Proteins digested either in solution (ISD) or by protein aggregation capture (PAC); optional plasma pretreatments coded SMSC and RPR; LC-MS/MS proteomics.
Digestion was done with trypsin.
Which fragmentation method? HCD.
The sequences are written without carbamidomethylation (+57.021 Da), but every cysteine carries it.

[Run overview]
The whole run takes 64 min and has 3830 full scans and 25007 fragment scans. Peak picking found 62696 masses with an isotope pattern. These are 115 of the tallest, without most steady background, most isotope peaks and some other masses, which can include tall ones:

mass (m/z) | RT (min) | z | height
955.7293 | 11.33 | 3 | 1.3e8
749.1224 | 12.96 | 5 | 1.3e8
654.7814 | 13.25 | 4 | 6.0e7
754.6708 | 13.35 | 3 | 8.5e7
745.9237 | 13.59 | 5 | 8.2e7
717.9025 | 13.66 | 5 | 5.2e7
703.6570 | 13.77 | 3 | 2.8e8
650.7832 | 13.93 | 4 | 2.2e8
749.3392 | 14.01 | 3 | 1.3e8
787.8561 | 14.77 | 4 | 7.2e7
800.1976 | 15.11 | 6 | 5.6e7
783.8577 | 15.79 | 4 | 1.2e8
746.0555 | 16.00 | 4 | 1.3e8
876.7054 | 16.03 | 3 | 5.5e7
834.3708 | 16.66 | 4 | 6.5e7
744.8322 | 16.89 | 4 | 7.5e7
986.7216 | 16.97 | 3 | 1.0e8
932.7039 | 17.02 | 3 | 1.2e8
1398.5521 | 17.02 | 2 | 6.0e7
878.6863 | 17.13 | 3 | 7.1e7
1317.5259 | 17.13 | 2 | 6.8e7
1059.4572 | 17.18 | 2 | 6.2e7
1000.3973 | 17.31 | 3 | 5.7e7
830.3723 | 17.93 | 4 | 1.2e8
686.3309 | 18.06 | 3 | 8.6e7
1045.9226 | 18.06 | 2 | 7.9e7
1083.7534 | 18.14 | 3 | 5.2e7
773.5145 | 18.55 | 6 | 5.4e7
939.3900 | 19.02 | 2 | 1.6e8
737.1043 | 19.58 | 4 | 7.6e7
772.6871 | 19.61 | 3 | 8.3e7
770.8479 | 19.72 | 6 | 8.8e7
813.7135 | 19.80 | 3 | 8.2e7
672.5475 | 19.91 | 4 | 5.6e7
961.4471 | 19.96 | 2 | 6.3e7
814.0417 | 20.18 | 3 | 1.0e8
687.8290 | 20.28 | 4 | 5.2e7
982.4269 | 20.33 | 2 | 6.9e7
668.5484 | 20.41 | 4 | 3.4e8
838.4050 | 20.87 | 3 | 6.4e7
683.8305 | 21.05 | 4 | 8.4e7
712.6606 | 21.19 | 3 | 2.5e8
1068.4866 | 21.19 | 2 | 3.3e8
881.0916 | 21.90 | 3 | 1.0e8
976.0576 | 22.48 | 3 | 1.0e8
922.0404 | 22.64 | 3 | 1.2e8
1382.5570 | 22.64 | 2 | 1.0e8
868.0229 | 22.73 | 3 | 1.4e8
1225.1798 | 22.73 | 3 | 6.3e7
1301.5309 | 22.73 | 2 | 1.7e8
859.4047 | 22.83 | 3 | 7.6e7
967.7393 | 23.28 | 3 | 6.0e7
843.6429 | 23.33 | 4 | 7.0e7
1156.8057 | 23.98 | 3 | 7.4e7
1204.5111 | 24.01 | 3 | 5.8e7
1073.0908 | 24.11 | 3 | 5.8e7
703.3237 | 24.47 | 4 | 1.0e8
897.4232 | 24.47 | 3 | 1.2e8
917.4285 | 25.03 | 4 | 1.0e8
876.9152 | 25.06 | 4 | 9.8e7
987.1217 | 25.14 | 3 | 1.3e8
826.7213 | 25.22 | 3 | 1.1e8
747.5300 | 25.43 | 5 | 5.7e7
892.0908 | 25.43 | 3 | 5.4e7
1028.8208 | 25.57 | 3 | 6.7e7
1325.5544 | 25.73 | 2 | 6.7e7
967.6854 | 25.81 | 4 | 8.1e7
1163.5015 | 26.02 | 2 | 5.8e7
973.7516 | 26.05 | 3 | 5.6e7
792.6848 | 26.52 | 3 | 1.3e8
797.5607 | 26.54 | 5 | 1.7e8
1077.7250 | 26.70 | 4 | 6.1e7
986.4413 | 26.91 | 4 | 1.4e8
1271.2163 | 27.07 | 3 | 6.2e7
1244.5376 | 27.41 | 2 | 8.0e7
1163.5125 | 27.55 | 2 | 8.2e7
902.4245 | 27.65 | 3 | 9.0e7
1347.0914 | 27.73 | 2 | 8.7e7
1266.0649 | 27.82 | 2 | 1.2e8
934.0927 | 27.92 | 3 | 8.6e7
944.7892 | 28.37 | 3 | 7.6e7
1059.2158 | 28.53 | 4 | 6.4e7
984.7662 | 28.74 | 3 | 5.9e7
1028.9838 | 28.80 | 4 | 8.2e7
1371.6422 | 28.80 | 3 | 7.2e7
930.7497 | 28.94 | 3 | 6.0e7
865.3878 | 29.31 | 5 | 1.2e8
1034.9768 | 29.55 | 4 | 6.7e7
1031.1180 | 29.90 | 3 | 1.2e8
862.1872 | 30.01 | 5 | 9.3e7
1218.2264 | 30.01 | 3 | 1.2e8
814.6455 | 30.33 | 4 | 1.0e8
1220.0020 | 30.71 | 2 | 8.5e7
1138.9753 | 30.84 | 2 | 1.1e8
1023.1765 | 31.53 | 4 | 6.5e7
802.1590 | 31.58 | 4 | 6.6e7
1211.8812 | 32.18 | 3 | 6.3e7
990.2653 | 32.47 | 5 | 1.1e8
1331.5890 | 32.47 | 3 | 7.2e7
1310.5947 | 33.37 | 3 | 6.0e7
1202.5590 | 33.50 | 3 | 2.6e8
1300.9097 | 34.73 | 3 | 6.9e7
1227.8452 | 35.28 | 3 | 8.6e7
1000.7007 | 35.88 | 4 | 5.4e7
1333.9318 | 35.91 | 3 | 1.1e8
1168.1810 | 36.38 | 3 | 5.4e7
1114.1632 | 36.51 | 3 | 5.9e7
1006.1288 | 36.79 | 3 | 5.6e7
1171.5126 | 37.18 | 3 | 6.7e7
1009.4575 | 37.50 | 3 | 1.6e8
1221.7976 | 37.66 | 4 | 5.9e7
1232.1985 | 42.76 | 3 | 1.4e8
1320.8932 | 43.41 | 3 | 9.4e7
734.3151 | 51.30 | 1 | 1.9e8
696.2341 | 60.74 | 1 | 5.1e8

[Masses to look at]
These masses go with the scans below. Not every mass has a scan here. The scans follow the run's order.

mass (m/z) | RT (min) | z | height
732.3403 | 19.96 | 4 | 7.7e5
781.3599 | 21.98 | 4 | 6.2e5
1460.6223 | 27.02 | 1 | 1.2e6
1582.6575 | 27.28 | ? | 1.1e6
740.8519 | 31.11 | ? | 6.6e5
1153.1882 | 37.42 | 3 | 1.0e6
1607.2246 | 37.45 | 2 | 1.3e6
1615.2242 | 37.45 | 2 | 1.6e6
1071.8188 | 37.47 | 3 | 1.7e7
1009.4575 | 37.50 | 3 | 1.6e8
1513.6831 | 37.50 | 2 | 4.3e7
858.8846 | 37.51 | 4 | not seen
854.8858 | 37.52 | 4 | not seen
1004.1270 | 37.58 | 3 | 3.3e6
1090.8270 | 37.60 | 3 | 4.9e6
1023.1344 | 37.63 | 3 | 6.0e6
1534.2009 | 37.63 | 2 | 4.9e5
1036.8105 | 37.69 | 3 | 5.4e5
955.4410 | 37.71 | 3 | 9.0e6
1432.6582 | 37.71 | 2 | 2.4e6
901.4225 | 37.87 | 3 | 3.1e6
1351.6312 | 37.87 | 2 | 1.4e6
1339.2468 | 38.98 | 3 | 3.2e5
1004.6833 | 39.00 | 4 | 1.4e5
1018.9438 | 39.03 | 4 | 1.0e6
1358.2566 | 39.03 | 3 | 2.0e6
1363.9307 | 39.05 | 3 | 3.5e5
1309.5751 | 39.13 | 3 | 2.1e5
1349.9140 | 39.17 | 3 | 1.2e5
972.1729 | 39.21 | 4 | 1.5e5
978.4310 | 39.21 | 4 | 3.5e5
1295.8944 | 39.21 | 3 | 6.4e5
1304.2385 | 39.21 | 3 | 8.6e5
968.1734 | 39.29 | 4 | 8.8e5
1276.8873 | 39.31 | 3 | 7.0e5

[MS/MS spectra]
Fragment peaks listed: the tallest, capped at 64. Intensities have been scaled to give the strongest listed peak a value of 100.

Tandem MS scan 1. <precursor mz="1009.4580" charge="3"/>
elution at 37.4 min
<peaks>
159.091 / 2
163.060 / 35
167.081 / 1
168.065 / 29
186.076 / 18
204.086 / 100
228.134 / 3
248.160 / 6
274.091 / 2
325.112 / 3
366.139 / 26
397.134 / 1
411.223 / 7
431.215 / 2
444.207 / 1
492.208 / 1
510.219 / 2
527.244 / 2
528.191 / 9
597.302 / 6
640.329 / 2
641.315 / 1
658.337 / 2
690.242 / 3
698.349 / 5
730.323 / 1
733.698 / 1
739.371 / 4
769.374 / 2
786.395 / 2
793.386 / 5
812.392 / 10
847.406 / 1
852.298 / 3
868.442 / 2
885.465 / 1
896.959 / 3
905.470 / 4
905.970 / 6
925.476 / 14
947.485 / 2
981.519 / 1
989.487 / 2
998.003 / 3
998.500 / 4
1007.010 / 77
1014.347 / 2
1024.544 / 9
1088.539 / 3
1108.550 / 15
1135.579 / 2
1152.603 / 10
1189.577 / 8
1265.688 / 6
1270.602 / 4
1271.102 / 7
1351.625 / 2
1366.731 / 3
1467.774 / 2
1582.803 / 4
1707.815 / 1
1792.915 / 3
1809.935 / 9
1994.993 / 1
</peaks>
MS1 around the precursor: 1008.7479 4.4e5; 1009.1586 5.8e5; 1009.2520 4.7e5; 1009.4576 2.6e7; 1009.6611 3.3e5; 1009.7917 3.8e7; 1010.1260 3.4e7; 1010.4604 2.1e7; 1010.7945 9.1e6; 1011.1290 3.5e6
Fragment ions: {"y2": 248.160, "y3": 411.223, "y4": 597.302, "y5": 698.349, "y6": 812.392, "y7": 925.476, "y8": 1024.544, "y9": 1152.603, "y10": 1265.688, "y11": 1366.731, "y12": 1467.774, "y13": 1582.803, "b2": 228.134, "b4": 444.207, "b6": 658.337, "b7": 786.395, "b8": 885.465, "y9-NH3": 1135.579, "b5-H2O": 527.244, "b6-H2O": 640.329, "b6-NH3": 641.315, "b7-NH3": 769.374, "b8-NH3": 868.442, "b9-NH3": 981.519, "HexNAc-2H2O oxonium": 168.065, "HexNAc-H2O oxonium": 186.076, "HexNAc oxonium": 204.086, "HexHexNAc oxonium": 366.139, "Hex2HexNAc oxonium": 528.191, "Y2^3": 739.371, "Y3^3": 793.386, "Y4^3": 847.406, "Y0^2": 905.470, "Y1^2": 1007.010, "Y2^2": 1108.550, "Y3^2": 1189.577, "Y4^2": 1270.602, "Y5^2": 1351.625, "Y0": 1809.935, "internal DTTL": 431.215, "immonium W": 159.091, "Y0^2+i": 905.970, "Y4^2+i": 1271.102}
Leading candidate: LN[+1216.4229]DTTLQVLNTWYTK
Probability: 90%

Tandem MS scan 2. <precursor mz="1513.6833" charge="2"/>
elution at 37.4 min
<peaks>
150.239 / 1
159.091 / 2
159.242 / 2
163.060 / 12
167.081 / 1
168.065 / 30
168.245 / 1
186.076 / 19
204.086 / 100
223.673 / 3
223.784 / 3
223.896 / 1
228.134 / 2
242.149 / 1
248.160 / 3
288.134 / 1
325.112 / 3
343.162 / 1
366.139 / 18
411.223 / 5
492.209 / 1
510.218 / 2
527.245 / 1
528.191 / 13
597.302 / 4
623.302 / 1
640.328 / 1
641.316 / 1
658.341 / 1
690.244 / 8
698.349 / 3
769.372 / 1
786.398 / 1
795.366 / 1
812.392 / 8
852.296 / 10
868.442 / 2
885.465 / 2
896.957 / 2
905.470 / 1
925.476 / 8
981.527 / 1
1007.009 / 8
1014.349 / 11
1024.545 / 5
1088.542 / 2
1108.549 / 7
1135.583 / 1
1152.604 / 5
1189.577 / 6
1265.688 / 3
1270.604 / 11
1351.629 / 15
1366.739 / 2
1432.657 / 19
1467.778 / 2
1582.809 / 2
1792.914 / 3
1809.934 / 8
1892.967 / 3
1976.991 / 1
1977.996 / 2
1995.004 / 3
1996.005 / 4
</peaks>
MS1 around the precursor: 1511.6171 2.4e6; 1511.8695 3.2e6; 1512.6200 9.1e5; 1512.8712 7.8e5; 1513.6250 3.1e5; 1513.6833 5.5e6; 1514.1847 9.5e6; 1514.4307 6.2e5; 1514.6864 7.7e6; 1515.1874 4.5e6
Fragment ions: {"y2": 248.160, "y3": 411.223, "y4": 597.302, "y5": 698.349, "y6": 812.392, "y7": 925.476, "y8": 1024.545, "y9": 1152.604, "y10": 1265.688, "y11": 1366.739, "y12": 1467.778, "y13": 1582.809, "b2": 228.134, "b3": 343.162, "b6": 658.341, "b7": 786.398, "b8": 885.465, "y6-NH3": 795.366, "y9-NH3": 1135.583, "b5-H2O": 527.245, "b6-H2O": 640.328, "b6-NH3": 641.316, "b7-NH3": 769.372, "b8-NH3": 868.442, "b9-NH3": 981.527, "HexNAc-2H2O oxonium": 168.065, "HexNAc-H2O oxonium": 186.076, "HexNAc oxonium": 204.086, "HexHexNAc oxonium": 366.139, "Hex2HexNAc oxonium": 528.191, "Y0^2": 905.470, "Y1^2": 1007.009, "Y2^2": 1108.549, "Y3^2": 1189.577, "Y4^2": 1270.604, "Y5^2": 1351.629, "Y0": 1809.934, "internal LQ": 242.149, "internal TW": 288.134, "immonium W": 159.091}
Leading candidate: LN[+1216.4229]DTTLQVLNTWYTK
Probability: 90%

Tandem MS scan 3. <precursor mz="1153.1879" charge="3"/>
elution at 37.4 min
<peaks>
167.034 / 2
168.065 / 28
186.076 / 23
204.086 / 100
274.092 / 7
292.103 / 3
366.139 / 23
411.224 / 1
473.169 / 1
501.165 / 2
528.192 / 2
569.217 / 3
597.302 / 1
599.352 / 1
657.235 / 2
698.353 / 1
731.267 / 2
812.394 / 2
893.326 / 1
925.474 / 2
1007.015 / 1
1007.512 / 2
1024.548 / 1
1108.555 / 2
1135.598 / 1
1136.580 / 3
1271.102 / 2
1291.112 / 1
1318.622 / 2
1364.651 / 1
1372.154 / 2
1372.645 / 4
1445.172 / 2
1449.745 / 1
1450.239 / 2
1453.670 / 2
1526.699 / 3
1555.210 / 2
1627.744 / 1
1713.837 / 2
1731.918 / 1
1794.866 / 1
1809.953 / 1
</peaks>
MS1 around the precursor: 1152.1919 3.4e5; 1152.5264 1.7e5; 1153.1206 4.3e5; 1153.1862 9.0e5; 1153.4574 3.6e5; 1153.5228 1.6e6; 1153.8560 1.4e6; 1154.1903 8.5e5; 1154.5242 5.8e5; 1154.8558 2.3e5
Fragment ions: {"y3": 411.224, "y4": 597.302, "y5": 698.353, "y6": 812.394, "y7": 925.474, "y8": 1024.548, "y8-NH3": 1007.512, "HexNAc-2H2O oxonium": 168.065, "HexNAc-H2O oxonium": 186.076, "HexNAc oxonium": 204.086, "HexHexNAc oxonium": 366.139, "Hex2HexNAc oxonium": 528.192, "Y1^2": 1007.015, "Y2^2": 1108.555, "Y0": 1809.953}
Leading candidate: LNDTTLQVLNTWYTK with an N-glycan of about 1648 Da, composition not settled
Probability: 90%

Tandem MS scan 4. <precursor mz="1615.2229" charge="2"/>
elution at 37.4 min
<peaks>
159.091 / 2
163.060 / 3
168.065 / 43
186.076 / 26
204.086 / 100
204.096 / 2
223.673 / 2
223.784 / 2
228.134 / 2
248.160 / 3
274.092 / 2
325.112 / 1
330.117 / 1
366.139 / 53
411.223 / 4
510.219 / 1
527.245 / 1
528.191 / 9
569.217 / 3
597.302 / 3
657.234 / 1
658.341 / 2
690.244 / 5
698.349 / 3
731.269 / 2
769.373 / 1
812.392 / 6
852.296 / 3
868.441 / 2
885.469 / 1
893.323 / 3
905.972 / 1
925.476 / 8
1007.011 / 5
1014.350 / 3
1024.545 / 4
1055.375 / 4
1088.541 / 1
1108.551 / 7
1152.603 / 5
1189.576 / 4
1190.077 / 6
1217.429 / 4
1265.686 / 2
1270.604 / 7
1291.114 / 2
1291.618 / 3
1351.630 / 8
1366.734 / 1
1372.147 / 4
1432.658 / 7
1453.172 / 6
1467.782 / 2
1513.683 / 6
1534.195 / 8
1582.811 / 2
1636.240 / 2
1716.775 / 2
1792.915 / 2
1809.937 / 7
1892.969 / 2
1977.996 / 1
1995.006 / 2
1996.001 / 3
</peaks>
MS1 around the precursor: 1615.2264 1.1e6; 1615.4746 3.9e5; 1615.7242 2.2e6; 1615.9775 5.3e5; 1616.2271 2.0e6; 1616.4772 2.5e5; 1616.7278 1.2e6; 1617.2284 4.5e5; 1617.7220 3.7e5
Fragment ions: {"y2": 248.160, "y3": 411.223, "y4": 597.302, "y5": 698.349, "y6": 812.392, "y7": 925.476, "y8": 1024.545, "y9": 1152.603, "y10": 1265.686, "y11": 1366.734, "y12": 1467.782, "y13": 1582.811, "b2": 228.134, "b6": 658.341, "b8": 885.469, "b5-H2O": 527.245, "b7-NH3": 769.373, "b8-NH3": 868.441, "HexNAc-2H2O oxonium": 168.065, "HexNAc-H2O oxonium": 186.076, "HexNAc oxonium": 204.086, "HexHexNAc oxonium": 366.139, "Hex2HexNAc oxonium": 528.191, "Y1^2": 1007.011, "Y2^2": 1108.551, "Y3^2": 1189.576, "Y4^2": 1270.604, "Y5^2": 1351.630, "Y0": 1809.937, "immonium W": 159.091, "Y3^2+i": 1190.077}
Leading candidate: LN[+1419.5022]DTTLQVLNTWYTK
Probability: 90%

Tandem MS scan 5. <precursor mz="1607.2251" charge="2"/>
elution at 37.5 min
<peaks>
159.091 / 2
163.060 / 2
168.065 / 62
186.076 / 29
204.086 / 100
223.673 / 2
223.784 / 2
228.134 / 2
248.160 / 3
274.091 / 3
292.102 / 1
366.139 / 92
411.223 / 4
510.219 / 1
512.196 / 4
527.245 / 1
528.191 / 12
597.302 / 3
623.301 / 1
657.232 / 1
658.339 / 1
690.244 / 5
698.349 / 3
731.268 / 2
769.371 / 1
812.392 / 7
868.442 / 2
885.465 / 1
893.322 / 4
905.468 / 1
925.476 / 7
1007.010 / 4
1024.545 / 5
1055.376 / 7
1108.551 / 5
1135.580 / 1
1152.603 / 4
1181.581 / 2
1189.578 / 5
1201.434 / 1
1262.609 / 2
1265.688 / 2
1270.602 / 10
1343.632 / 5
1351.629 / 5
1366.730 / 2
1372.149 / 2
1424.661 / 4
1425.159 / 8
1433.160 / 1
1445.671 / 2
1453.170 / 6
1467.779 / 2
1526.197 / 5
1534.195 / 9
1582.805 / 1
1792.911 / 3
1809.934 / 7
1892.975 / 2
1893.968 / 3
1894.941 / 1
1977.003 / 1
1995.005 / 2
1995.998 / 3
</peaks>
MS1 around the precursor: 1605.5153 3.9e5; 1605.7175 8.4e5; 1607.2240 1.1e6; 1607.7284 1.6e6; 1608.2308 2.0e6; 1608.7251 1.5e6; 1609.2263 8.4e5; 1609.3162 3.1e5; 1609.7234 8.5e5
Fragment ions: {"y2": 248.160, "y3": 411.223, "y4": 597.302, "y5": 698.349, "y6": 812.392, "y7": 925.476, "y8": 1024.545, "y9": 1152.603, "y10": 1265.688, "y11": 1366.730, "y12": 1467.779, "y13": 1582.805, "b2": 228.134, "b6": 658.339, "b8": 885.465, "y9-NH3": 1135.580, "b5-H2O": 527.245, "b7-NH3": 769.371, "b8-NH3": 868.442, "HexNAc-2H2O oxonium": 168.065, "HexNAc-H2O oxonium": 186.076, "HexNAc oxonium": 204.086, "HexHexNAc oxonium": 366.139, "HexHexNAcFuc oxonium": 512.196, "Hex2HexNAc oxonium": 528.191, "Y0^2": 905.468, "Y1^2": 1007.010, "Y2^2": 1108.551, "Y2+Fuc^2": 1181.581, "Y3^2": 1189.578, "Y4^2": 1270.602, "Y5^2": 1351.629, "Y0": 1809.934, "immonium W": 159.091}
Leading candidate: LNDTTLQVLNTWYTK with an N-glycan of about 1404 Da, composition not settled
Probability: 90%

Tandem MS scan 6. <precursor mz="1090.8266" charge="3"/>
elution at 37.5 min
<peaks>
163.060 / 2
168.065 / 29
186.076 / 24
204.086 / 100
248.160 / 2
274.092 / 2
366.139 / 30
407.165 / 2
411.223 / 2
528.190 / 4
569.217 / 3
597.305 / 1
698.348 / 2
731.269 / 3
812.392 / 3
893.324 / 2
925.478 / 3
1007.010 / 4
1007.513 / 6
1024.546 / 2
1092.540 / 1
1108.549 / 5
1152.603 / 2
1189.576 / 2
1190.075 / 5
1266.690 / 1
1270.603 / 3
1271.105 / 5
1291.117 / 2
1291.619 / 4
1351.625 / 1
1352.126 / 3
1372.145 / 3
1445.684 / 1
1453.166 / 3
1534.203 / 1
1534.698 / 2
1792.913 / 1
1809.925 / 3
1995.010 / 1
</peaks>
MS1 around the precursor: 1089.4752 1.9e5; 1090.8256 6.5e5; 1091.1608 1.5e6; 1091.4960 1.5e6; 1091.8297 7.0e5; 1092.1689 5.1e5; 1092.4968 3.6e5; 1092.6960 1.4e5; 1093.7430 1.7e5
Fragment ions: {"y2": 248.160, "y3": 411.223, "y4": 597.305, "y5": 698.348, "y6": 812.392, "y7": 925.478, "y8": 1024.546, "y9": 1152.603, "y8-NH3": 1007.513, "HexNAc-2H2O oxonium": 168.065, "HexNAc-H2O oxonium": 186.076, "HexNAc oxonium": 204.086, "HexHexNAc oxonium": 366.139, "Hex2HexNAc oxonium": 528.190, "Y1^2": 1007.010, "Y2^2": 1108.549, "Y3^2": 1189.576, "Y4^2": 1270.603, "Y5^2": 1351.625, "Y0": 1809.925, "Y3^2+i": 1190.075, "Y4^2+i": 1271.105, "Y5^2+i": 1352.126}
Leading candidate: LN[+1460.5288]DTTLQVLNTWYTK
Probability: 90%

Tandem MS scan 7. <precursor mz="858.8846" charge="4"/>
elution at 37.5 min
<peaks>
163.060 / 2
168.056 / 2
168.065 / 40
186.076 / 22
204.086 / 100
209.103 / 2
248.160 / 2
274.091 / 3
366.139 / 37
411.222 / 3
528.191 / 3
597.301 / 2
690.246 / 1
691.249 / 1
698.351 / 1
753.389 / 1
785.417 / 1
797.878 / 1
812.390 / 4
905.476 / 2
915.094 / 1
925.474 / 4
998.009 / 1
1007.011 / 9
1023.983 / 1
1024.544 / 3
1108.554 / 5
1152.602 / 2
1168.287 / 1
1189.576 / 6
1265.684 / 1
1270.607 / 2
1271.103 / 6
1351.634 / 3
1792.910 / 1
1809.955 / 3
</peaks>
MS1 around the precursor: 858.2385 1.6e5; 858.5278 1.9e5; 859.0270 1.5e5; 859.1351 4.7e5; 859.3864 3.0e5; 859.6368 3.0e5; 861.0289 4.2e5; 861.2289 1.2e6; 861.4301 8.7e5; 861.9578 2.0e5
Fragment ions: {"y2": 248.160, "y3": 411.222, "y4": 597.301, "y5": 698.351, "y6": 812.390, "y7": 925.474, "y8": 1024.544, "y9": 1152.602, "y10": 1265.684, "HexNAc-2H2O oxonium": 168.065, "HexNAc-H2O oxonium": 186.076, "HexNAc oxonium": 204.086, "HexHexNAc oxonium": 366.139, "Hex2HexNAc oxonium": 528.191, "Y0^2": 905.476, "Y1^2": 1007.011, "Y2^2": 1108.554, "Y3^2": 1189.576, "Y4^2": 1270.607, "Y5^2": 1351.634, "Y4^2+i": 1271.103}
Leading candidate: LN[+1622.5816]DTTLQVLNTWYTK
Probability: 90%

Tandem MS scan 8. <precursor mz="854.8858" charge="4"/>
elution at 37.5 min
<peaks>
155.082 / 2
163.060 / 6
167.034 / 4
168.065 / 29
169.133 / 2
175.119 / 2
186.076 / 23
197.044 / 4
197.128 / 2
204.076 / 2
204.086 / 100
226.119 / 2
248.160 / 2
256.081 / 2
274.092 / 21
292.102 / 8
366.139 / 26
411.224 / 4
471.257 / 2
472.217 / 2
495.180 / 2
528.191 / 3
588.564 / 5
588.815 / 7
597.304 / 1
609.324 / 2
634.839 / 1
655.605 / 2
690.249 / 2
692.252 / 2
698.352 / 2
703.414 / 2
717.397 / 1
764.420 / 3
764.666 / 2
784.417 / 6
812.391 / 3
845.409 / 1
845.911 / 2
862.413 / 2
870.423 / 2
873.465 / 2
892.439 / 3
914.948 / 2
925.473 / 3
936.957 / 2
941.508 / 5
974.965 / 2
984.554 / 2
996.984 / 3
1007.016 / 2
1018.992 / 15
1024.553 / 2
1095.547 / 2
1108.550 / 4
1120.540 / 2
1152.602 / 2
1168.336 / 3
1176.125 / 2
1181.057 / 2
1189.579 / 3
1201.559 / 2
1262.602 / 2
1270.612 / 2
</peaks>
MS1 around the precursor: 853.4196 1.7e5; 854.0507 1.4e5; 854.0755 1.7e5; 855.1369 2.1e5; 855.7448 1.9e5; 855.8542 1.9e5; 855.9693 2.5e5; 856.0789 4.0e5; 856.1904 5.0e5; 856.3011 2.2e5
Fragment ions: {"y2": 248.160, "y3": 411.224, "y4": 597.304, "y5": 698.352, "y6": 812.391, "y7": 925.473, "y8": 1024.553, "y9": 1152.602, "HexNAc-2H2O oxonium": 168.065, "HexNAc-H2O oxonium": 186.076, "HexNAc oxonium": 204.086, "HexHexNAc oxonium": 366.139, "Hex2HexNAc oxonium": 528.191, "Y1^2": 1007.016, "Y2^2": 1108.550, "Y3^2": 1189.579, "Y4^2": 1270.612}
Leading candidate: LNDTTLQVLNTWYTK, glycosylated (about 1607 Da of glycan, composition uncertain)
Probability: 90%

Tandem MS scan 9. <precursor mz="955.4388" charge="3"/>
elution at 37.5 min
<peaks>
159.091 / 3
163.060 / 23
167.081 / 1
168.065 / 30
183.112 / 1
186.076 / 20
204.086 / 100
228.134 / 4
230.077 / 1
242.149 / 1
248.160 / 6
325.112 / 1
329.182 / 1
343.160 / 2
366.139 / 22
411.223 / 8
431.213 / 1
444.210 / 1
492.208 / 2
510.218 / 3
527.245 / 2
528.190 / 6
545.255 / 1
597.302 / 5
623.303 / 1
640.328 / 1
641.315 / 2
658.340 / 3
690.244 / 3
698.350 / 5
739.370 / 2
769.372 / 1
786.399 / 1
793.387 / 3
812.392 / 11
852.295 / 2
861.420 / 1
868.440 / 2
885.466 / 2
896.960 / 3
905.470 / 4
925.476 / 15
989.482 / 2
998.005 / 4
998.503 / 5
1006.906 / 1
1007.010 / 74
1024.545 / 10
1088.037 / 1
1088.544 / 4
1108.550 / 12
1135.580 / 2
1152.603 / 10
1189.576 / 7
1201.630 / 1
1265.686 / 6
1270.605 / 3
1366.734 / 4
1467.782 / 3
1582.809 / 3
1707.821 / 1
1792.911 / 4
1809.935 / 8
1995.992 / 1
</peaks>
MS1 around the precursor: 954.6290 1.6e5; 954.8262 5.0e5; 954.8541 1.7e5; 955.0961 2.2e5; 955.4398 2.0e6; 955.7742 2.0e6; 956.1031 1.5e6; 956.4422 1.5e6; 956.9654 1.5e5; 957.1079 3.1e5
Fragment ions: {"y2": 248.160, "y3": 411.223, "y4": 597.302, "y5": 698.350, "y6": 812.392, "y7": 925.476, "y8": 1024.545, "y9": 1152.603, "y10": 1265.686, "y11": 1366.734, "y12": 1467.782, "y13": 1582.809, "b2": 228.134, "b3": 343.160, "b4": 444.210, "b5": 545.255, "b6": 658.340, "b7": 786.399, "b8": 885.466, "y9-NH3": 1135.580, "b5-H2O": 527.245, "b6-H2O": 640.328, "b6-NH3": 641.315, "b7-NH3": 769.372, "b8-NH3": 868.440, "HexNAc-2H2O oxonium": 168.065, "HexNAc-H2O oxonium": 186.076, "HexNAc oxonium": 204.086, "HexHexNAc oxonium": 366.139, "Hex2HexNAc oxonium": 528.190, "Y2^3": 739.370, "Y3^3": 793.387, "Y0^2": 905.470, "Y1^2": 1007.010, "Y2^2": 1108.550, "Y3^2": 1189.576, "Y4^2": 1270.605, "Y0": 1809.935, "internal ND": 230.077, "internal LQ": 242.149, "internal LNT": 329.182, "internal DTTL": 431.213, "immonium W": 159.091}
Leading candidate: LN[+1054.3700]DTTLQVLNTWYTK
Probability: 90%

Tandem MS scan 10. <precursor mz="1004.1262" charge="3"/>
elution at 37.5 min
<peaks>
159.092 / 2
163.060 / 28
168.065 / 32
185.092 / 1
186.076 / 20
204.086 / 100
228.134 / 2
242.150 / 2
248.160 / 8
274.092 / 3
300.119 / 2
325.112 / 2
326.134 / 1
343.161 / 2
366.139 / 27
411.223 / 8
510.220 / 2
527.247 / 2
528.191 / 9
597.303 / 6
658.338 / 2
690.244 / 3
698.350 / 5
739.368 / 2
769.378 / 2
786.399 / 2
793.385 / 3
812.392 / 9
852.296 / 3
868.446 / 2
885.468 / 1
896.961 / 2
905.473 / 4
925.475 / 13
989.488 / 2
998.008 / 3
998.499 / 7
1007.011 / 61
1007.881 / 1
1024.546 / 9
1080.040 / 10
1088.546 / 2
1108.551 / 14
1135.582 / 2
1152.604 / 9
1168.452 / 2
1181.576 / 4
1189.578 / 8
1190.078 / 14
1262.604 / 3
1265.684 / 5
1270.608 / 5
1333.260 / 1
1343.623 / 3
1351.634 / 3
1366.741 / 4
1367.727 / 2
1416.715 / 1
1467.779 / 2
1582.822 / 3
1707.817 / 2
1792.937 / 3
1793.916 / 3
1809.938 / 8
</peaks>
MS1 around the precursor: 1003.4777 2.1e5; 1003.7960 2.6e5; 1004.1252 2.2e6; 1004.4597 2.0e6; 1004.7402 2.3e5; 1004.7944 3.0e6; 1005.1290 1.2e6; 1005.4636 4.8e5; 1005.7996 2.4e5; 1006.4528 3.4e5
Fragment ions: {"y2": 248.160, "y3": 411.223, "y4": 597.303, "y5": 698.350, "y6": 812.392, "y7": 925.475, "y8": 1024.546, "y9": 1152.604, "y10": 1265.684, "y11": 1366.741, "y12": 1467.779, "y13": 1582.822, "b2": 228.134, "b3": 343.161, "b6": 658.338, "b7": 786.399, "b8": 885.468, "y9-NH3": 1135.582, "b3-NH3": 326.134, "b5-H2O": 527.247, "b7-NH3": 769.378, "b8-NH3": 868.446, "HexNAc-2H2O oxonium": 168.065, "HexNAc-H2O oxonium": 186.076, "HexNAc oxonium": 204.086, "HexHexNAc oxonium": 366.139, "Hex2HexNAc oxonium": 528.191, "Y2^3": 739.368, "Y3^3": 793.385, "Y0^2": 905.473, "Y1^2": 1007.011, "Y1+Fuc^2": 1080.040, "Y2^2": 1108.551, "Y2+Fuc^2": 1181.576, "Y3^2": 1189.578, "Y4^2": 1270.608, "Y5^2": 1351.634, "Y0": 1809.938, "internal LQ": 242.150, "immonium W": 159.092, "Y3^2+i": 1190.078}
Leading candidate: LNDTTLQVLNTWYTK with an N-glycan of about 1200 Da, composition not settled
Probability: 90%

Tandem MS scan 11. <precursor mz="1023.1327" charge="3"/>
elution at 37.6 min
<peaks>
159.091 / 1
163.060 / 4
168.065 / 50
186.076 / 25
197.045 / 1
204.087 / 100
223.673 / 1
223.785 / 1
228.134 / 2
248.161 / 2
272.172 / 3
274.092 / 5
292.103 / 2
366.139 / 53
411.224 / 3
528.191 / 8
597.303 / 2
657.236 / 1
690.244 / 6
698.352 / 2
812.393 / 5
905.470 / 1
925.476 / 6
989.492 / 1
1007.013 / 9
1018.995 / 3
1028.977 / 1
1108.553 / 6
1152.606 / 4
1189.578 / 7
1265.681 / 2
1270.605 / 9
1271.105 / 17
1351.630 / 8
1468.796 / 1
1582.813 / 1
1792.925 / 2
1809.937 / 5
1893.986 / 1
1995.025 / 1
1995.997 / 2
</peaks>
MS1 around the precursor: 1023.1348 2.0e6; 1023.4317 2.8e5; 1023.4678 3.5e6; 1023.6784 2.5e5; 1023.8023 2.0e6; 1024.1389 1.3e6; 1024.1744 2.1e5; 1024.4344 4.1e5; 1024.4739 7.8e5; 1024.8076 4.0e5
Fragment ions: {"y2": 248.161, "y3": 411.224, "y4": 597.303, "y5": 698.352, "y6": 812.393, "y7": 925.476, "y9": 1152.606, "y10": 1265.681, "y13": 1582.813, "b2": 228.134, "HexNAc-2H2O oxonium": 168.065, "HexNAc-H2O oxonium": 186.076, "HexNAc oxonium": 204.087, "HexHexNAc oxonium": 366.139, "Hex2HexNAc oxonium": 528.191, "Y0^2": 905.470, "Y1^2": 1007.013, "Y2^2": 1108.553, "Y3^2": 1189.578, "Y4^2": 1270.605, "Y5^2": 1351.630, "Y0": 1809.937, "immonium W": 159.091, "Y4^2+i": 1271.105}
Leading candidate: LNDTTLQVLNTWYTK with an N-glycan of about 1257 Da, composition not settled
Probability: 90%

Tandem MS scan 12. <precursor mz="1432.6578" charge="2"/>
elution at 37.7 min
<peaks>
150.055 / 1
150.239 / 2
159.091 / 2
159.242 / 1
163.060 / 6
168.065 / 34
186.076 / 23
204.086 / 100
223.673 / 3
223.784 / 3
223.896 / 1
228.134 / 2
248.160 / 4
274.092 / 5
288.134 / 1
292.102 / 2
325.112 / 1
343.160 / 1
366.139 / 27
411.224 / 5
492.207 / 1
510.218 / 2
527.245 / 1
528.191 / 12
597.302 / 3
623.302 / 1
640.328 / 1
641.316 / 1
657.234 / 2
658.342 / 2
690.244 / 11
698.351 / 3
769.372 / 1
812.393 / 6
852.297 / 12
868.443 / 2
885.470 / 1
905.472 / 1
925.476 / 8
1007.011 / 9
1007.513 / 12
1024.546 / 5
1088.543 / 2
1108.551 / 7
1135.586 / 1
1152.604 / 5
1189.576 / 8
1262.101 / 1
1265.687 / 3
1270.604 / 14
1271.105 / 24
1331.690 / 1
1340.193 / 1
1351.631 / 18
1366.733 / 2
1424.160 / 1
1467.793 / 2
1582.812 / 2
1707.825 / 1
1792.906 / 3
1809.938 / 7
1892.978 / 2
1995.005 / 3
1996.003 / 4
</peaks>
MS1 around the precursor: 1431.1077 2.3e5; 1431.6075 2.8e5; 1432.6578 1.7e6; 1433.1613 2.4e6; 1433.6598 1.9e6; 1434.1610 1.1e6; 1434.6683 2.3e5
Fragment ions: {"y2": 248.160, "y3": 411.224, "y4": 597.302, "y5": 698.351, "y6": 812.393, "y7": 925.476, "y8": 1024.546, "y9": 1152.604, "y10": 1265.687, "y11": 1366.733, "y12": 1467.793, "y13": 1582.812, "b2": 228.134, "b3": 343.160, "b6": 658.342, "b8": 885.470, "y8-NH3": 1007.513, "y9-NH3": 1135.586, "b5-H2O": 527.245, "b6-H2O": 640.328, "b6-NH3": 641.316, "b7-NH3": 769.372, "b8-NH3": 868.443, "HexNAc-2H2O oxonium": 168.065, "HexNAc-H2O oxonium": 186.076, "HexNAc oxonium": 204.086, "HexHexNAc oxonium": 366.139, "Hex2HexNAc oxonium": 528.191, "Y0^2": 905.472, "Y1^2": 1007.011, "Y2^2": 1108.551, "Y3^2": 1189.576, "Y4^2": 1270.604, "Y5^2": 1351.631, "Y0": 1809.938, "internal TW": 288.134, "immonium W": 159.091, "Y4^2+i": 1271.105}
Leading candidate: LNDTTLQVLNTWYTK, glycosylated (about 1054 Da of glycan, composition uncertain)
Probability: 90%

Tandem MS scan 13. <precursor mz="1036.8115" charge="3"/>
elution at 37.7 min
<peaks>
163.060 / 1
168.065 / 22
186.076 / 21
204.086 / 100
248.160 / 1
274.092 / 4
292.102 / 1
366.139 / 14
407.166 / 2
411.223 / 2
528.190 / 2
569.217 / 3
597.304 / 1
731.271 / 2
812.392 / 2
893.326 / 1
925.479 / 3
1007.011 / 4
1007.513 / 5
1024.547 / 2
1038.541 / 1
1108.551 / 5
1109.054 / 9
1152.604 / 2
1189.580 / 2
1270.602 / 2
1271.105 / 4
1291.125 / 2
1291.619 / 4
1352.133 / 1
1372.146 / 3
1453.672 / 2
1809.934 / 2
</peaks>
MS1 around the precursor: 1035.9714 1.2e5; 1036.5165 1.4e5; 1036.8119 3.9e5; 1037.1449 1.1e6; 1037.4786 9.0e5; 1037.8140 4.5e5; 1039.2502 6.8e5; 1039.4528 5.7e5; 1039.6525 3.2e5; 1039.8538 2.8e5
Fragment ions: {"y2": 248.160, "y3": 411.223, "y4": 597.304, "y6": 812.392, "y7": 925.479, "y8": 1024.547, "y9": 1152.604, "y8-NH3": 1007.513, "HexNAc-2H2O oxonium": 168.065, "HexNAc-H2O oxonium": 186.076, "HexNAc oxonium": 204.086, "HexHexNAc oxonium": 366.139, "Hex2HexNAc oxonium": 528.190, "Y1^2": 1007.011, "Y2^2": 1108.551, "Y3^2": 1189.580, "Y4^2": 1270.602, "Y0": 1809.934, "Y2^2+i": 1109.054, "Y4^2+i": 1271.105}
Leading candidate: LNDTTLQVLNTWYTK carrying about 1298 Da of N-glycan of unsettled composition
Probability: 90%

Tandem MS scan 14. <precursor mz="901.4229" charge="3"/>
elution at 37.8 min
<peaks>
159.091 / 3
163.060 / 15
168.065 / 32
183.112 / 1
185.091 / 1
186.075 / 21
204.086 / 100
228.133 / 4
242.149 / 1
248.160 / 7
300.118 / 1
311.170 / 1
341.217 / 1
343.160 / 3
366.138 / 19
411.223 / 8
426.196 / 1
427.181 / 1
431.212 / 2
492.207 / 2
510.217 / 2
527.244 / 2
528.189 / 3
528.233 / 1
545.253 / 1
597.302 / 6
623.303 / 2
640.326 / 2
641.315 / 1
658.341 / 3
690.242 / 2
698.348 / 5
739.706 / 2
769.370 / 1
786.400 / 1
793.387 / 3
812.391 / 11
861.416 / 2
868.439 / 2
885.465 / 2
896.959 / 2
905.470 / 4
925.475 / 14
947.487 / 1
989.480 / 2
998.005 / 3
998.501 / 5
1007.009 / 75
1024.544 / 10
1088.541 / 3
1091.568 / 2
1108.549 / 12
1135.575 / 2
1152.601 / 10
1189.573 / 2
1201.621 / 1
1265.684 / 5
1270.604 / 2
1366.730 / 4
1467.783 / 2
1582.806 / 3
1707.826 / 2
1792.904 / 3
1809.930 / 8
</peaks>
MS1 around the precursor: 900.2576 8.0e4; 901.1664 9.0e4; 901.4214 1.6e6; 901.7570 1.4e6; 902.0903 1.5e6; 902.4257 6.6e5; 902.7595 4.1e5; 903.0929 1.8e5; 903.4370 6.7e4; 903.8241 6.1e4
Fragment ions: {"y2": 248.160, "y3": 411.223, "y4": 597.302, "y5": 698.348, "y6": 812.391, "y7": 925.475, "y8": 1024.544, "y9": 1152.601, "y10": 1265.684, "y11": 1366.730, "y12": 1467.783, "y13": 1582.806, "b2": 228.133, "b3": 343.160, "b5": 545.253, "b6": 658.341, "b7": 786.400, "b8": 885.465, "y9-NH3": 1135.575, "b4-H2O": 426.196, "b4-NH3": 427.181, "b5-H2O": 527.244, "b5-NH3": 528.233, "b6-H2O": 640.326, "b6-NH3": 641.315, "b7-NH3": 769.370, "b8-NH3": 868.439, "HexNAc-2H2O oxonium": 168.065, "HexNAc-H2O oxonium": 186.075, "HexNAc oxonium": 204.086, "HexHexNAc oxonium": 366.138, "Hex2HexNAc oxonium": 528.189, "Y3^3": 793.387, "Y0^2": 905.470, "Y1^2": 1007.009, "Y2^2": 1108.549, "Y3^2": 1189.573, "Y4^2": 1270.604, "Y0": 1809.930, "internal LQ": 242.149, "internal LQV": 341.217, "internal DTTL": 431.212, "immonium W": 159.091}
Leading candidate: LN[+892.3172]DTTLQVLNTWYTK
Probability: 90%

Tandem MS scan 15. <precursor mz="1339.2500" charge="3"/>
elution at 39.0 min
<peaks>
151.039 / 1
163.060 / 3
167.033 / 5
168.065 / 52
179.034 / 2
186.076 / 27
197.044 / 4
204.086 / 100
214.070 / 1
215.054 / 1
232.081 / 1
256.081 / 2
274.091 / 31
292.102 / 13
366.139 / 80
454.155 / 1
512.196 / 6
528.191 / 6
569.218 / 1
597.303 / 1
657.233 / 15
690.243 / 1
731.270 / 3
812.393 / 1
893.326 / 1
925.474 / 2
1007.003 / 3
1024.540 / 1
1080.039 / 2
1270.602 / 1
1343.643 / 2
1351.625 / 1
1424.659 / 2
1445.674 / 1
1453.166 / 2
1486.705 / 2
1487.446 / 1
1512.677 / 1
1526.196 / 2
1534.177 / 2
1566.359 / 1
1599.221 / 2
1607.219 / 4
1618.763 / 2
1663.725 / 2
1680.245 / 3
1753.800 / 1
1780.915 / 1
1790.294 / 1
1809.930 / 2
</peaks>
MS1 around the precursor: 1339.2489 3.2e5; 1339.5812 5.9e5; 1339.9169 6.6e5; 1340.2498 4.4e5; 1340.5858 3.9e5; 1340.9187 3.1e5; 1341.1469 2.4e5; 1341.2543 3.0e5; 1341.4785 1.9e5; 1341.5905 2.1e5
Fragment ions: {"y4": 597.303, "y6": 812.393, "y7": 925.474, "y8": 1024.540, "HexNAc-2H2O oxonium": 168.065, "HexNAc-H2O oxonium": 186.076, "HexNAc oxonium": 204.086, "NeuAc-H2O oxonium": 274.091, "NeuAc oxonium": 292.102, "HexHexNAc oxonium": 366.139, "HexHexNAcFuc oxonium": 512.196, "Hex2HexNAc oxonium": 528.191, "HexHexNAcNeuAc oxonium": 657.233, "Y1^2": 1007.003, "Y1+Fuc^2": 1080.039, "Y4^2": 1270.602, "Y5^2": 1351.625, "Y0": 1809.930}
Leading candidate: LNDTTLQVLNTWYTK, glycosylated (about 2206 Da of glycan, composition uncertain)
Probability: 90%

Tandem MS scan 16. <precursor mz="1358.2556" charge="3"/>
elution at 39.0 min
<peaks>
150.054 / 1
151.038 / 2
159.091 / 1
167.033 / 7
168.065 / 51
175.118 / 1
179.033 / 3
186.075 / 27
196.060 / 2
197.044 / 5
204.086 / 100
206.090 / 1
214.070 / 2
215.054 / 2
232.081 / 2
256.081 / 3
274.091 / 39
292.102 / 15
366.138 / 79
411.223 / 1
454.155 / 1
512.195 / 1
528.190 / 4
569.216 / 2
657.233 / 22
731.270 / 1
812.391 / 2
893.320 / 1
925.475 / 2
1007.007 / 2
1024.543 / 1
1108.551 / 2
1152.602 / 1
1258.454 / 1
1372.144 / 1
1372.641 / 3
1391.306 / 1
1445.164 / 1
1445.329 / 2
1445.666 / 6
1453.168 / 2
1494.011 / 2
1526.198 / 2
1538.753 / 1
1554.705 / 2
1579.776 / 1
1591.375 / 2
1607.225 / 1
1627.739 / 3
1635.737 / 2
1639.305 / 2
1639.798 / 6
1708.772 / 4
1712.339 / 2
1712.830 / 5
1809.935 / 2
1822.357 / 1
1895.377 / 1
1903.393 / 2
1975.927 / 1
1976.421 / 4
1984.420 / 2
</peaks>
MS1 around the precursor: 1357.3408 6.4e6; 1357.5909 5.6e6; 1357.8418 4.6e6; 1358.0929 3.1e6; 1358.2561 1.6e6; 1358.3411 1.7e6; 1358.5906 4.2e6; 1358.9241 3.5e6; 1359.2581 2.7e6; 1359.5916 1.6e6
Fragment ions: {"y3": 411.223, "y6": 812.391, "y7": 925.475, "y8": 1024.543, "y9": 1152.602, "HexNAc-2H2O oxonium": 168.065, "HexNAc-H2O oxonium": 186.075, "HexNAc oxonium": 204.086, "NeuAc-H2O oxonium": 274.091, "NeuAc oxonium": 292.102, "HexHexNAc oxonium": 366.138, "HexHexNAcFuc oxonium": 512.195, "Hex2HexNAc oxonium": 528.190, "HexHexNAcNeuAc oxonium": 657.233, "Y1^2": 1007.007, "Y2^2": 1108.551, "Y0": 1809.935, "immonium W": 159.091}
Leading candidate: LN[+2262.8143]DTTLQVLNTWYTK
Probability: 90%

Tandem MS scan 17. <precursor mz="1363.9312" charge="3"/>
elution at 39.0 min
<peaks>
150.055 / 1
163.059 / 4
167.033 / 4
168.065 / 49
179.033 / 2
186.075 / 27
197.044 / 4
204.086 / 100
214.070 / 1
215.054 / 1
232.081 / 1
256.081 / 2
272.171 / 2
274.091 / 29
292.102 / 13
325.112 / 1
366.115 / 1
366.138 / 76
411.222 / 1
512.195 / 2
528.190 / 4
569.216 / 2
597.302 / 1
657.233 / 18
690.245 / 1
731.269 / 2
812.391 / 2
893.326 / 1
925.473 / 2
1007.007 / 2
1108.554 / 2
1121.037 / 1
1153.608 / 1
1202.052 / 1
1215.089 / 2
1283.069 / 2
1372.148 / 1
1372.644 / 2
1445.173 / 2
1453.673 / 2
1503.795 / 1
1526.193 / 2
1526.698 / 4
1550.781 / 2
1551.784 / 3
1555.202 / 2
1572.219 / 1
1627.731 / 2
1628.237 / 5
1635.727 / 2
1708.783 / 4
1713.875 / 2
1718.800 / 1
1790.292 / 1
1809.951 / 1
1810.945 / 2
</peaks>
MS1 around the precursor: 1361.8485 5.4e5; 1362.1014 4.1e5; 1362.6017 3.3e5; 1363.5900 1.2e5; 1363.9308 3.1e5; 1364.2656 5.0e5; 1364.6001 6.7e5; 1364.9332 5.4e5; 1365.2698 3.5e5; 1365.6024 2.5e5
Fragment ions: {"y3": 411.222, "y4": 597.302, "y6": 812.391, "y7": 925.473, "HexNAc-2H2O oxonium": 168.065, "HexNAc-H2O oxonium": 186.075, "HexNAc oxonium": 204.086, "HexHexNAc oxonium": 366.138, "HexHexNAcFuc oxonium": 512.195, "Hex2HexNAc oxonium": 528.190, "Y1^2": 1007.007, "Y2^2": 1108.554, "Y0": 1809.951, "Y0+i": 1810.945}
Leading candidate: LNDTTLQVLNTWYTK plus an N-glycan near 2280 Da; its composition is open
Probability: 90%

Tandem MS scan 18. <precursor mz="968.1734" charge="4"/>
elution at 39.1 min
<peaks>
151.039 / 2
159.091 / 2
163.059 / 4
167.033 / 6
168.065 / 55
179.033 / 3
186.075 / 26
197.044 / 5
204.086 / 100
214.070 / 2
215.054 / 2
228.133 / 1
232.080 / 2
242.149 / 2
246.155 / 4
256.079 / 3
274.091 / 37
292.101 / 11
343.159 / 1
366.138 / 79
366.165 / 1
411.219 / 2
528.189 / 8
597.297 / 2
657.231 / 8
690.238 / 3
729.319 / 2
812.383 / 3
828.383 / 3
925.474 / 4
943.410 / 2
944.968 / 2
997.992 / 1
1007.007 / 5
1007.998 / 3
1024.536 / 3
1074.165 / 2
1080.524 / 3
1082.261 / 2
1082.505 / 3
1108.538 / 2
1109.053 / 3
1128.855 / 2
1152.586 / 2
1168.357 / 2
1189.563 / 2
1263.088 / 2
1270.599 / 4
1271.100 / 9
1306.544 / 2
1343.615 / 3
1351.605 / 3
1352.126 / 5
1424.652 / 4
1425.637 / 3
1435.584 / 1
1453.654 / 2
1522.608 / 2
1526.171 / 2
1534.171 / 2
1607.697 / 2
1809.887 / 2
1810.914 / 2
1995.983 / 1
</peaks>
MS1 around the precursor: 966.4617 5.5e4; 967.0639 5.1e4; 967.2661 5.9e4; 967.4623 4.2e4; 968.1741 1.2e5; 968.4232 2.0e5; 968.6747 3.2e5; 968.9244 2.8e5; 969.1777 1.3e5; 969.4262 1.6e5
Fragment ions: {"y3": 411.219, "y4": 597.297, "y6": 812.383, "y7": 925.474, "y8": 1024.536, "y9": 1152.586, "b2": 228.133, "b3": 343.159, "HexNAc-2H2O oxonium": 168.065, "HexNAc-H2O oxonium": 186.075, "HexNAc oxonium": 204.086, "NeuAc-H2O oxonium": 274.091, "NeuAc oxonium": 292.101, "HexHexNAc oxonium": 366.138, "Hex2HexNAc oxonium": 528.189, "HexHexNAcNeuAc oxonium": 657.231, "Y1^2": 1007.007, "Y2^2": 1108.538, "Y3^2": 1189.563, "Y4^2": 1270.599, "Y5^2": 1351.605, "internal LQ": 242.149, "immonium W": 159.091, "Y4^2+i": 1271.100}
Leading candidate: LN[+2059.7349]DTTLQVLNTWYTK
Probability: 90%

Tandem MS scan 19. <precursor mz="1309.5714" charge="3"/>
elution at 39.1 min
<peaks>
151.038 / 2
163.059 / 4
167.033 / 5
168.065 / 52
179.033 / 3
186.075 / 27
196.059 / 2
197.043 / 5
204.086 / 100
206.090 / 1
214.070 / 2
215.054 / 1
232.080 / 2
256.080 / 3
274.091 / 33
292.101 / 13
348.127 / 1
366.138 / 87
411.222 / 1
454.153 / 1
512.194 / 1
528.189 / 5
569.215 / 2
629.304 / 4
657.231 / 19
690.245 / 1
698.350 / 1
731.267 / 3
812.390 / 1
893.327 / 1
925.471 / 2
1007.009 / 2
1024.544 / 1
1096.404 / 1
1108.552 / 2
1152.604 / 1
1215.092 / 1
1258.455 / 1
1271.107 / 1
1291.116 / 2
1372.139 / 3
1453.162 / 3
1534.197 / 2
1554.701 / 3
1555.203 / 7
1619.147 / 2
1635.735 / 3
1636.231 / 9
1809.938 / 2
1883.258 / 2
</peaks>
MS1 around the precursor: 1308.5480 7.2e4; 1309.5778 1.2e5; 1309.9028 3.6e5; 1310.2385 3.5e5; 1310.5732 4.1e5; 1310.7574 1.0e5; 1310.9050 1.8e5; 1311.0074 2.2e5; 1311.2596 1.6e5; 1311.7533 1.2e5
Fragment ions: {"y3": 411.222, "y5": 698.350, "y6": 812.390, "y7": 925.471, "y8": 1024.544, "y9": 1152.604, "HexNAc-2H2O oxonium": 168.065, "HexNAc-H2O oxonium": 186.075, "HexNAc oxonium": 204.086, "NeuAc-H2O oxonium": 274.091, "NeuAc oxonium": 292.101, "HexHexNAc oxonium": 366.138, "Hex2HexNAc oxonium": 528.189, "HexHexNAcNeuAc oxonium": 657.231, "Y1^2": 1007.009, "Y2^2": 1108.552, "Y0": 1809.938}
Leading candidate: LNDTTLQVLNTWYTK, glycosylated (about 2117 Da of glycan, composition uncertain)
Probability: 90%

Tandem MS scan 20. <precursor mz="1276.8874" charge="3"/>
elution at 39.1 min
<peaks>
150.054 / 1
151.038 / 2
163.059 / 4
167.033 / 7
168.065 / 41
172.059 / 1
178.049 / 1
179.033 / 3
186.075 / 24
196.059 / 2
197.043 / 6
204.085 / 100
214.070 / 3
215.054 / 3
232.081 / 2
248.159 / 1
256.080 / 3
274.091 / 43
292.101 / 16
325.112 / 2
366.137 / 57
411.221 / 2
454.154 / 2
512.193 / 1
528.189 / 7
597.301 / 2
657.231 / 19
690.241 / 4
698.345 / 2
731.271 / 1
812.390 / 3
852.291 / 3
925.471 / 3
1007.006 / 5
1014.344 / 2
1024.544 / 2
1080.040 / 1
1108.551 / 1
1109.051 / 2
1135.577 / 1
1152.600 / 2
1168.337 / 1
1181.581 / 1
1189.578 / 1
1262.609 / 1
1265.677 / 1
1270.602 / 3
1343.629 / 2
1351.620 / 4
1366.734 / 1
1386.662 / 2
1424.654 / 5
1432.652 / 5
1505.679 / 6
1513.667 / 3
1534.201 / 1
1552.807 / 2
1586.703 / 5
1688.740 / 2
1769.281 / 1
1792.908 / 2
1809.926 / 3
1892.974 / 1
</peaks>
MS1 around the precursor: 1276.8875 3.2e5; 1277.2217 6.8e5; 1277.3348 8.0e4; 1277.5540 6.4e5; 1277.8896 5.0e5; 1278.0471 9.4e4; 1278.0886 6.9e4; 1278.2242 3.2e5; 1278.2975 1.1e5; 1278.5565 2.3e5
Fragment ions: {"y2": 248.159, "y3": 411.221, "y4": 597.301, "y5": 698.345, "y6": 812.390, "y7": 925.471, "y8": 1024.544, "y9": 1152.600, "y10": 1265.677, "y11": 1366.734, "y9-NH3": 1135.577, "HexNAc-2H2O oxonium": 168.065, "HexNAc-H2O oxonium": 186.075, "HexNAc oxonium": 204.085, "NeuAc-H2O oxonium": 274.091, "NeuAc oxonium": 292.101, "HexHexNAc oxonium": 366.137, "HexHexNAcFuc oxonium": 512.193, "Hex2HexNAc oxonium": 528.189, "HexHexNAcNeuAc oxonium": 657.231, "Y1^2": 1007.006, "Y1+Fuc^2": 1080.040, "Y2^2": 1108.551, "Y2+Fuc^2": 1181.581, "Y3^2": 1189.578, "Y4^2": 1270.602, "Y5^2": 1351.620, "Y0": 1809.926, "Y2^2+i": 1109.051}
Leading candidate: LN[+2018.7084]DTTLQVLNTWYTK
Probability: 90%

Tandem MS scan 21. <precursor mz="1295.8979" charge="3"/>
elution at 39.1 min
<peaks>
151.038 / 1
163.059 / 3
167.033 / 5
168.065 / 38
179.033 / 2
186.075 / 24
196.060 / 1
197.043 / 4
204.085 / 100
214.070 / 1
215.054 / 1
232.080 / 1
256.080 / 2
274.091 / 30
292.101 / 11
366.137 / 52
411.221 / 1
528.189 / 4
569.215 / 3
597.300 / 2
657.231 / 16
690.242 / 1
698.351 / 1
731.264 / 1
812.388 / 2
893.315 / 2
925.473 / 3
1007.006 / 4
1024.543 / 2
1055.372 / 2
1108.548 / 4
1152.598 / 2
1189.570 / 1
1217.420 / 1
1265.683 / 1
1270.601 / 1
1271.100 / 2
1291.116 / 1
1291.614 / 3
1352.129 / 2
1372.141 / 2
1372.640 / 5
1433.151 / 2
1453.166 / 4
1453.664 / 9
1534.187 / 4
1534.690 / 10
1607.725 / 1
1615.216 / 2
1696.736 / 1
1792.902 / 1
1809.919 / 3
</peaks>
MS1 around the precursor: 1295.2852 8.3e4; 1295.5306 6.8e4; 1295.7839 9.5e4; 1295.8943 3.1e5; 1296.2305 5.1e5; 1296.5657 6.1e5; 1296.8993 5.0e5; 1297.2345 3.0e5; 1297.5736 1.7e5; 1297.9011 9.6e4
Fragment ions: {"y3": 411.221, "y4": 597.300, "y5": 698.351, "y6": 812.388, "y7": 925.473, "y8": 1024.543, "y9": 1152.598, "y10": 1265.683, "HexNAc-2H2O oxonium": 168.065, "HexNAc-H2O oxonium": 186.075, "HexNAc oxonium": 204.085, "NeuAc-H2O oxonium": 274.091, "NeuAc oxonium": 292.101, "HexHexNAc oxonium": 366.137, "Hex2HexNAc oxonium": 528.189, "HexHexNAcNeuAc oxonium": 657.231, "Y1^2": 1007.006, "Y2^2": 1108.548, "Y3^2": 1189.570, "Y4^2": 1270.601, "Y0": 1809.919, "Y4^2+i": 1271.100}
Leading candidate: LN[+2075.7299]DTTLQVLNTWYTK
Probability: 90%

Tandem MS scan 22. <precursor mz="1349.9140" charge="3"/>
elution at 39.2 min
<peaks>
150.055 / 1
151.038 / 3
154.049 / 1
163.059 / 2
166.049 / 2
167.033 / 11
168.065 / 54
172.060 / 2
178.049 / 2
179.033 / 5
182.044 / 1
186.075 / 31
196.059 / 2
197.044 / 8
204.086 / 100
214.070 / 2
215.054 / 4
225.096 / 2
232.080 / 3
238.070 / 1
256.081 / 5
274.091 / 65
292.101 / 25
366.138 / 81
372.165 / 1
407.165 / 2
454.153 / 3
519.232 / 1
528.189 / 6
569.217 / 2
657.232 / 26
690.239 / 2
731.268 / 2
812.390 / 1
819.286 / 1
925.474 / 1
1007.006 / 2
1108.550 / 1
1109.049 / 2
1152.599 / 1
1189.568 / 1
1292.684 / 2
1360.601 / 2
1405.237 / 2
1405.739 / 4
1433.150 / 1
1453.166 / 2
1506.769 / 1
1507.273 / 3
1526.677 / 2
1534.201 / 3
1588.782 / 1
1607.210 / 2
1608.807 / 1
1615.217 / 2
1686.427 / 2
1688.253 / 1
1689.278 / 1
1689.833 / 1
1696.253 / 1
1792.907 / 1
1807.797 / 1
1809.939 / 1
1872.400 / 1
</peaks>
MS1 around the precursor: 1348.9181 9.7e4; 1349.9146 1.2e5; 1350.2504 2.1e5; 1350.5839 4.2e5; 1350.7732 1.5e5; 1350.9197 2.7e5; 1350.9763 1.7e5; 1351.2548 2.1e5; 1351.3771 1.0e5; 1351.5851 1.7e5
Fragment ions: {"y6": 812.390, "y7": 925.474, "y9": 1152.599, "HexNAc-2H2O oxonium": 168.065, "HexNAc-H2O oxonium": 186.075, "HexNAc oxonium": 204.086, "NeuAc-H2O oxonium": 274.091, "NeuAc oxonium": 292.101, "HexHexNAc oxonium": 366.138, "Hex2HexNAc oxonium": 528.189, "HexHexNAcNeuAc oxonium": 657.232, "Y1^2": 1007.006, "Y2^2": 1108.550, "Y3^2": 1189.568, "Y0": 1809.939, "Y2^2+i": 1109.049}
Leading candidate: LNDTTLQVLNTWYTK carrying about 2238 Da of N-glycan of unsettled composition
Probability: 90%

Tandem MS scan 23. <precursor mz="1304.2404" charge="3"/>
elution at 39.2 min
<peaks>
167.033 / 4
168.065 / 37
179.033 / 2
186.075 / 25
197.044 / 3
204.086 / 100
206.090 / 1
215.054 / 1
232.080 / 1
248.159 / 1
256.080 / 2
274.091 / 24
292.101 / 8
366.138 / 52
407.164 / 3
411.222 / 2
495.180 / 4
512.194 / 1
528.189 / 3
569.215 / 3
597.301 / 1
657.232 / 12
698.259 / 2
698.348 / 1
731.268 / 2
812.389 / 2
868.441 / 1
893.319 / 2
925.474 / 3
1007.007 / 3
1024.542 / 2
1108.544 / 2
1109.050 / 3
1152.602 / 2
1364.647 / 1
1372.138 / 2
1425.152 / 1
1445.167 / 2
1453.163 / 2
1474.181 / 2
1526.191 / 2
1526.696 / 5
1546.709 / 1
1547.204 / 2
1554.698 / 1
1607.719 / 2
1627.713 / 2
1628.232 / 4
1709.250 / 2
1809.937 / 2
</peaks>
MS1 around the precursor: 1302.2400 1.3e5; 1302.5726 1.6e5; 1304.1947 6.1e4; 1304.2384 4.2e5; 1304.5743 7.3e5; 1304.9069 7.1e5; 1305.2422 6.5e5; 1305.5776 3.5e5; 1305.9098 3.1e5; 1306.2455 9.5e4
Fragment ions: {"y2": 248.159, "y3": 411.222, "y4": 597.301, "y5": 698.348, "y6": 812.389, "y7": 925.474, "y8": 1024.542, "y9": 1152.602, "b8-NH3": 868.441, "HexNAc-2H2O oxonium": 168.065, "HexNAc-H2O oxonium": 186.075, "HexNAc oxonium": 204.086, "NeuAc-H2O oxonium": 274.091, "NeuAc oxonium": 292.101, "HexHexNAc oxonium": 366.138, "HexHexNAcFuc oxonium": 512.194, "Hex2HexNAc oxonium": 528.189, "HexHexNAcNeuAc oxonium": 657.232, "Y1^2": 1007.007, "Y2^2": 1108.544, "Y0": 1809.937, "Y2^2+i": 1109.050}
Leading candidate: LN[+2100.7615]DTTLQVLNTWYTK
Probability: 90%

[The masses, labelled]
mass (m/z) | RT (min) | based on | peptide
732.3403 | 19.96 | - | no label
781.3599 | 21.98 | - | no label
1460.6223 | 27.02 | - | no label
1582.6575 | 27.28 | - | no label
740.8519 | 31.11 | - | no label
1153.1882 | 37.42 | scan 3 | LNDTTLQVLNTWYTK with an N-glycan of about 1648 Da, composition not settled
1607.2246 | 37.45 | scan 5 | LNDTTLQVLNTWYTK, glycosylated (about 1404 Da of glycan, composition uncertain)
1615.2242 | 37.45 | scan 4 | LN[+1419.5022]DTTLQVLNTWYTK
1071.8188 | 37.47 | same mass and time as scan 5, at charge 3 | LNDTTLQVLNTWYTK carrying about 1404 Da of N-glycan of unsettled composition
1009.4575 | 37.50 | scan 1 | LN[+1216.4229]DTTLQVLNTWYTK
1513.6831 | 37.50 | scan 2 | LN[+1216.4229]DTTLQVLNTWYTK
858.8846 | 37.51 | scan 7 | LN[+1622.5816]DTTLQVLNTWYTK
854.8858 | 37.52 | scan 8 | LNDTTLQVLNTWYTK, glycosylated (about 1607 Da of glycan, composition uncertain)
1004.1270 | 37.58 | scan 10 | LNDTTLQVLNTWYTK plus an N-glycan near 1200 Da; its composition is open
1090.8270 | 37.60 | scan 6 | LN[+1460.5288]DTTLQVLNTWYTK
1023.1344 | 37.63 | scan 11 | LNDTTLQVLNTWYTK with an N-glycan of about 1257 Da, composition not settled
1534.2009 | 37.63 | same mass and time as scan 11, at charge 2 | LNDTTLQVLNTWYTK with an N-glycan of about 1257 Da, composition not settled
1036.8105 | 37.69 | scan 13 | LNDTTLQVLNTWYTK, glycosylated (about 1298 Da of glycan, composition uncertain)
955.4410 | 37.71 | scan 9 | LN[+1054.3700]DTTLQVLNTWYTK
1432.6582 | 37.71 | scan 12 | LNDTTLQVLNTWYTK plus an N-glycan near 1054 Da; its composition is open
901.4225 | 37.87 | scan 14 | LN[+892.3172]DTTLQVLNTWYTK
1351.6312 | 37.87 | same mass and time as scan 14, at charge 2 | LN[+892.3172]DTTLQVLNTWYTK
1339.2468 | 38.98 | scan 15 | LNDTTLQVLNTWYTK with an N-glycan of about 2206 Da, composition not settled
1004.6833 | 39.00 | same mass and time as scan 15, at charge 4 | LNDTTLQVLNTWYTK carrying about 2206 Da of N-glycan of unsettled composition
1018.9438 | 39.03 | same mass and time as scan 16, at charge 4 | LN[+2262.8143]DTTLQVLNTWYTK
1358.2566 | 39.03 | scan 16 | LN[+2262.8143]DTTLQVLNTWYTK
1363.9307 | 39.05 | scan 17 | LNDTTLQVLNTWYTK, glycosylated (about 2280 Da of glycan, composition uncertain)
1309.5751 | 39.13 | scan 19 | LNDTTLQVLNTWYTK carrying about 2117 Da of N-glycan of unsettled composition
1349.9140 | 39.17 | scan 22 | LNDTTLQVLNTWYTK with an N-glycan of about 2238 Da, composition not settled
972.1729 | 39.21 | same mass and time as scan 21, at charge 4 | LN[+2075.7299]DTTLQVLNTWYTK
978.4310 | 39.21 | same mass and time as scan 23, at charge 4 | LN[+2100.7615]DTTLQVLNTWYTK
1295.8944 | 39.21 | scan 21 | LN[+2075.7299]DTTLQVLNTWYTK
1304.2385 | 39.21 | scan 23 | LN[+2100.7615]DTTLQVLNTWYTK
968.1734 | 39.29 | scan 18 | LN[+2059.7349]DTTLQVLNTWYTK
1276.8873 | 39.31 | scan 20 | LN[+2018.7084]DTTLQVLNTWYTK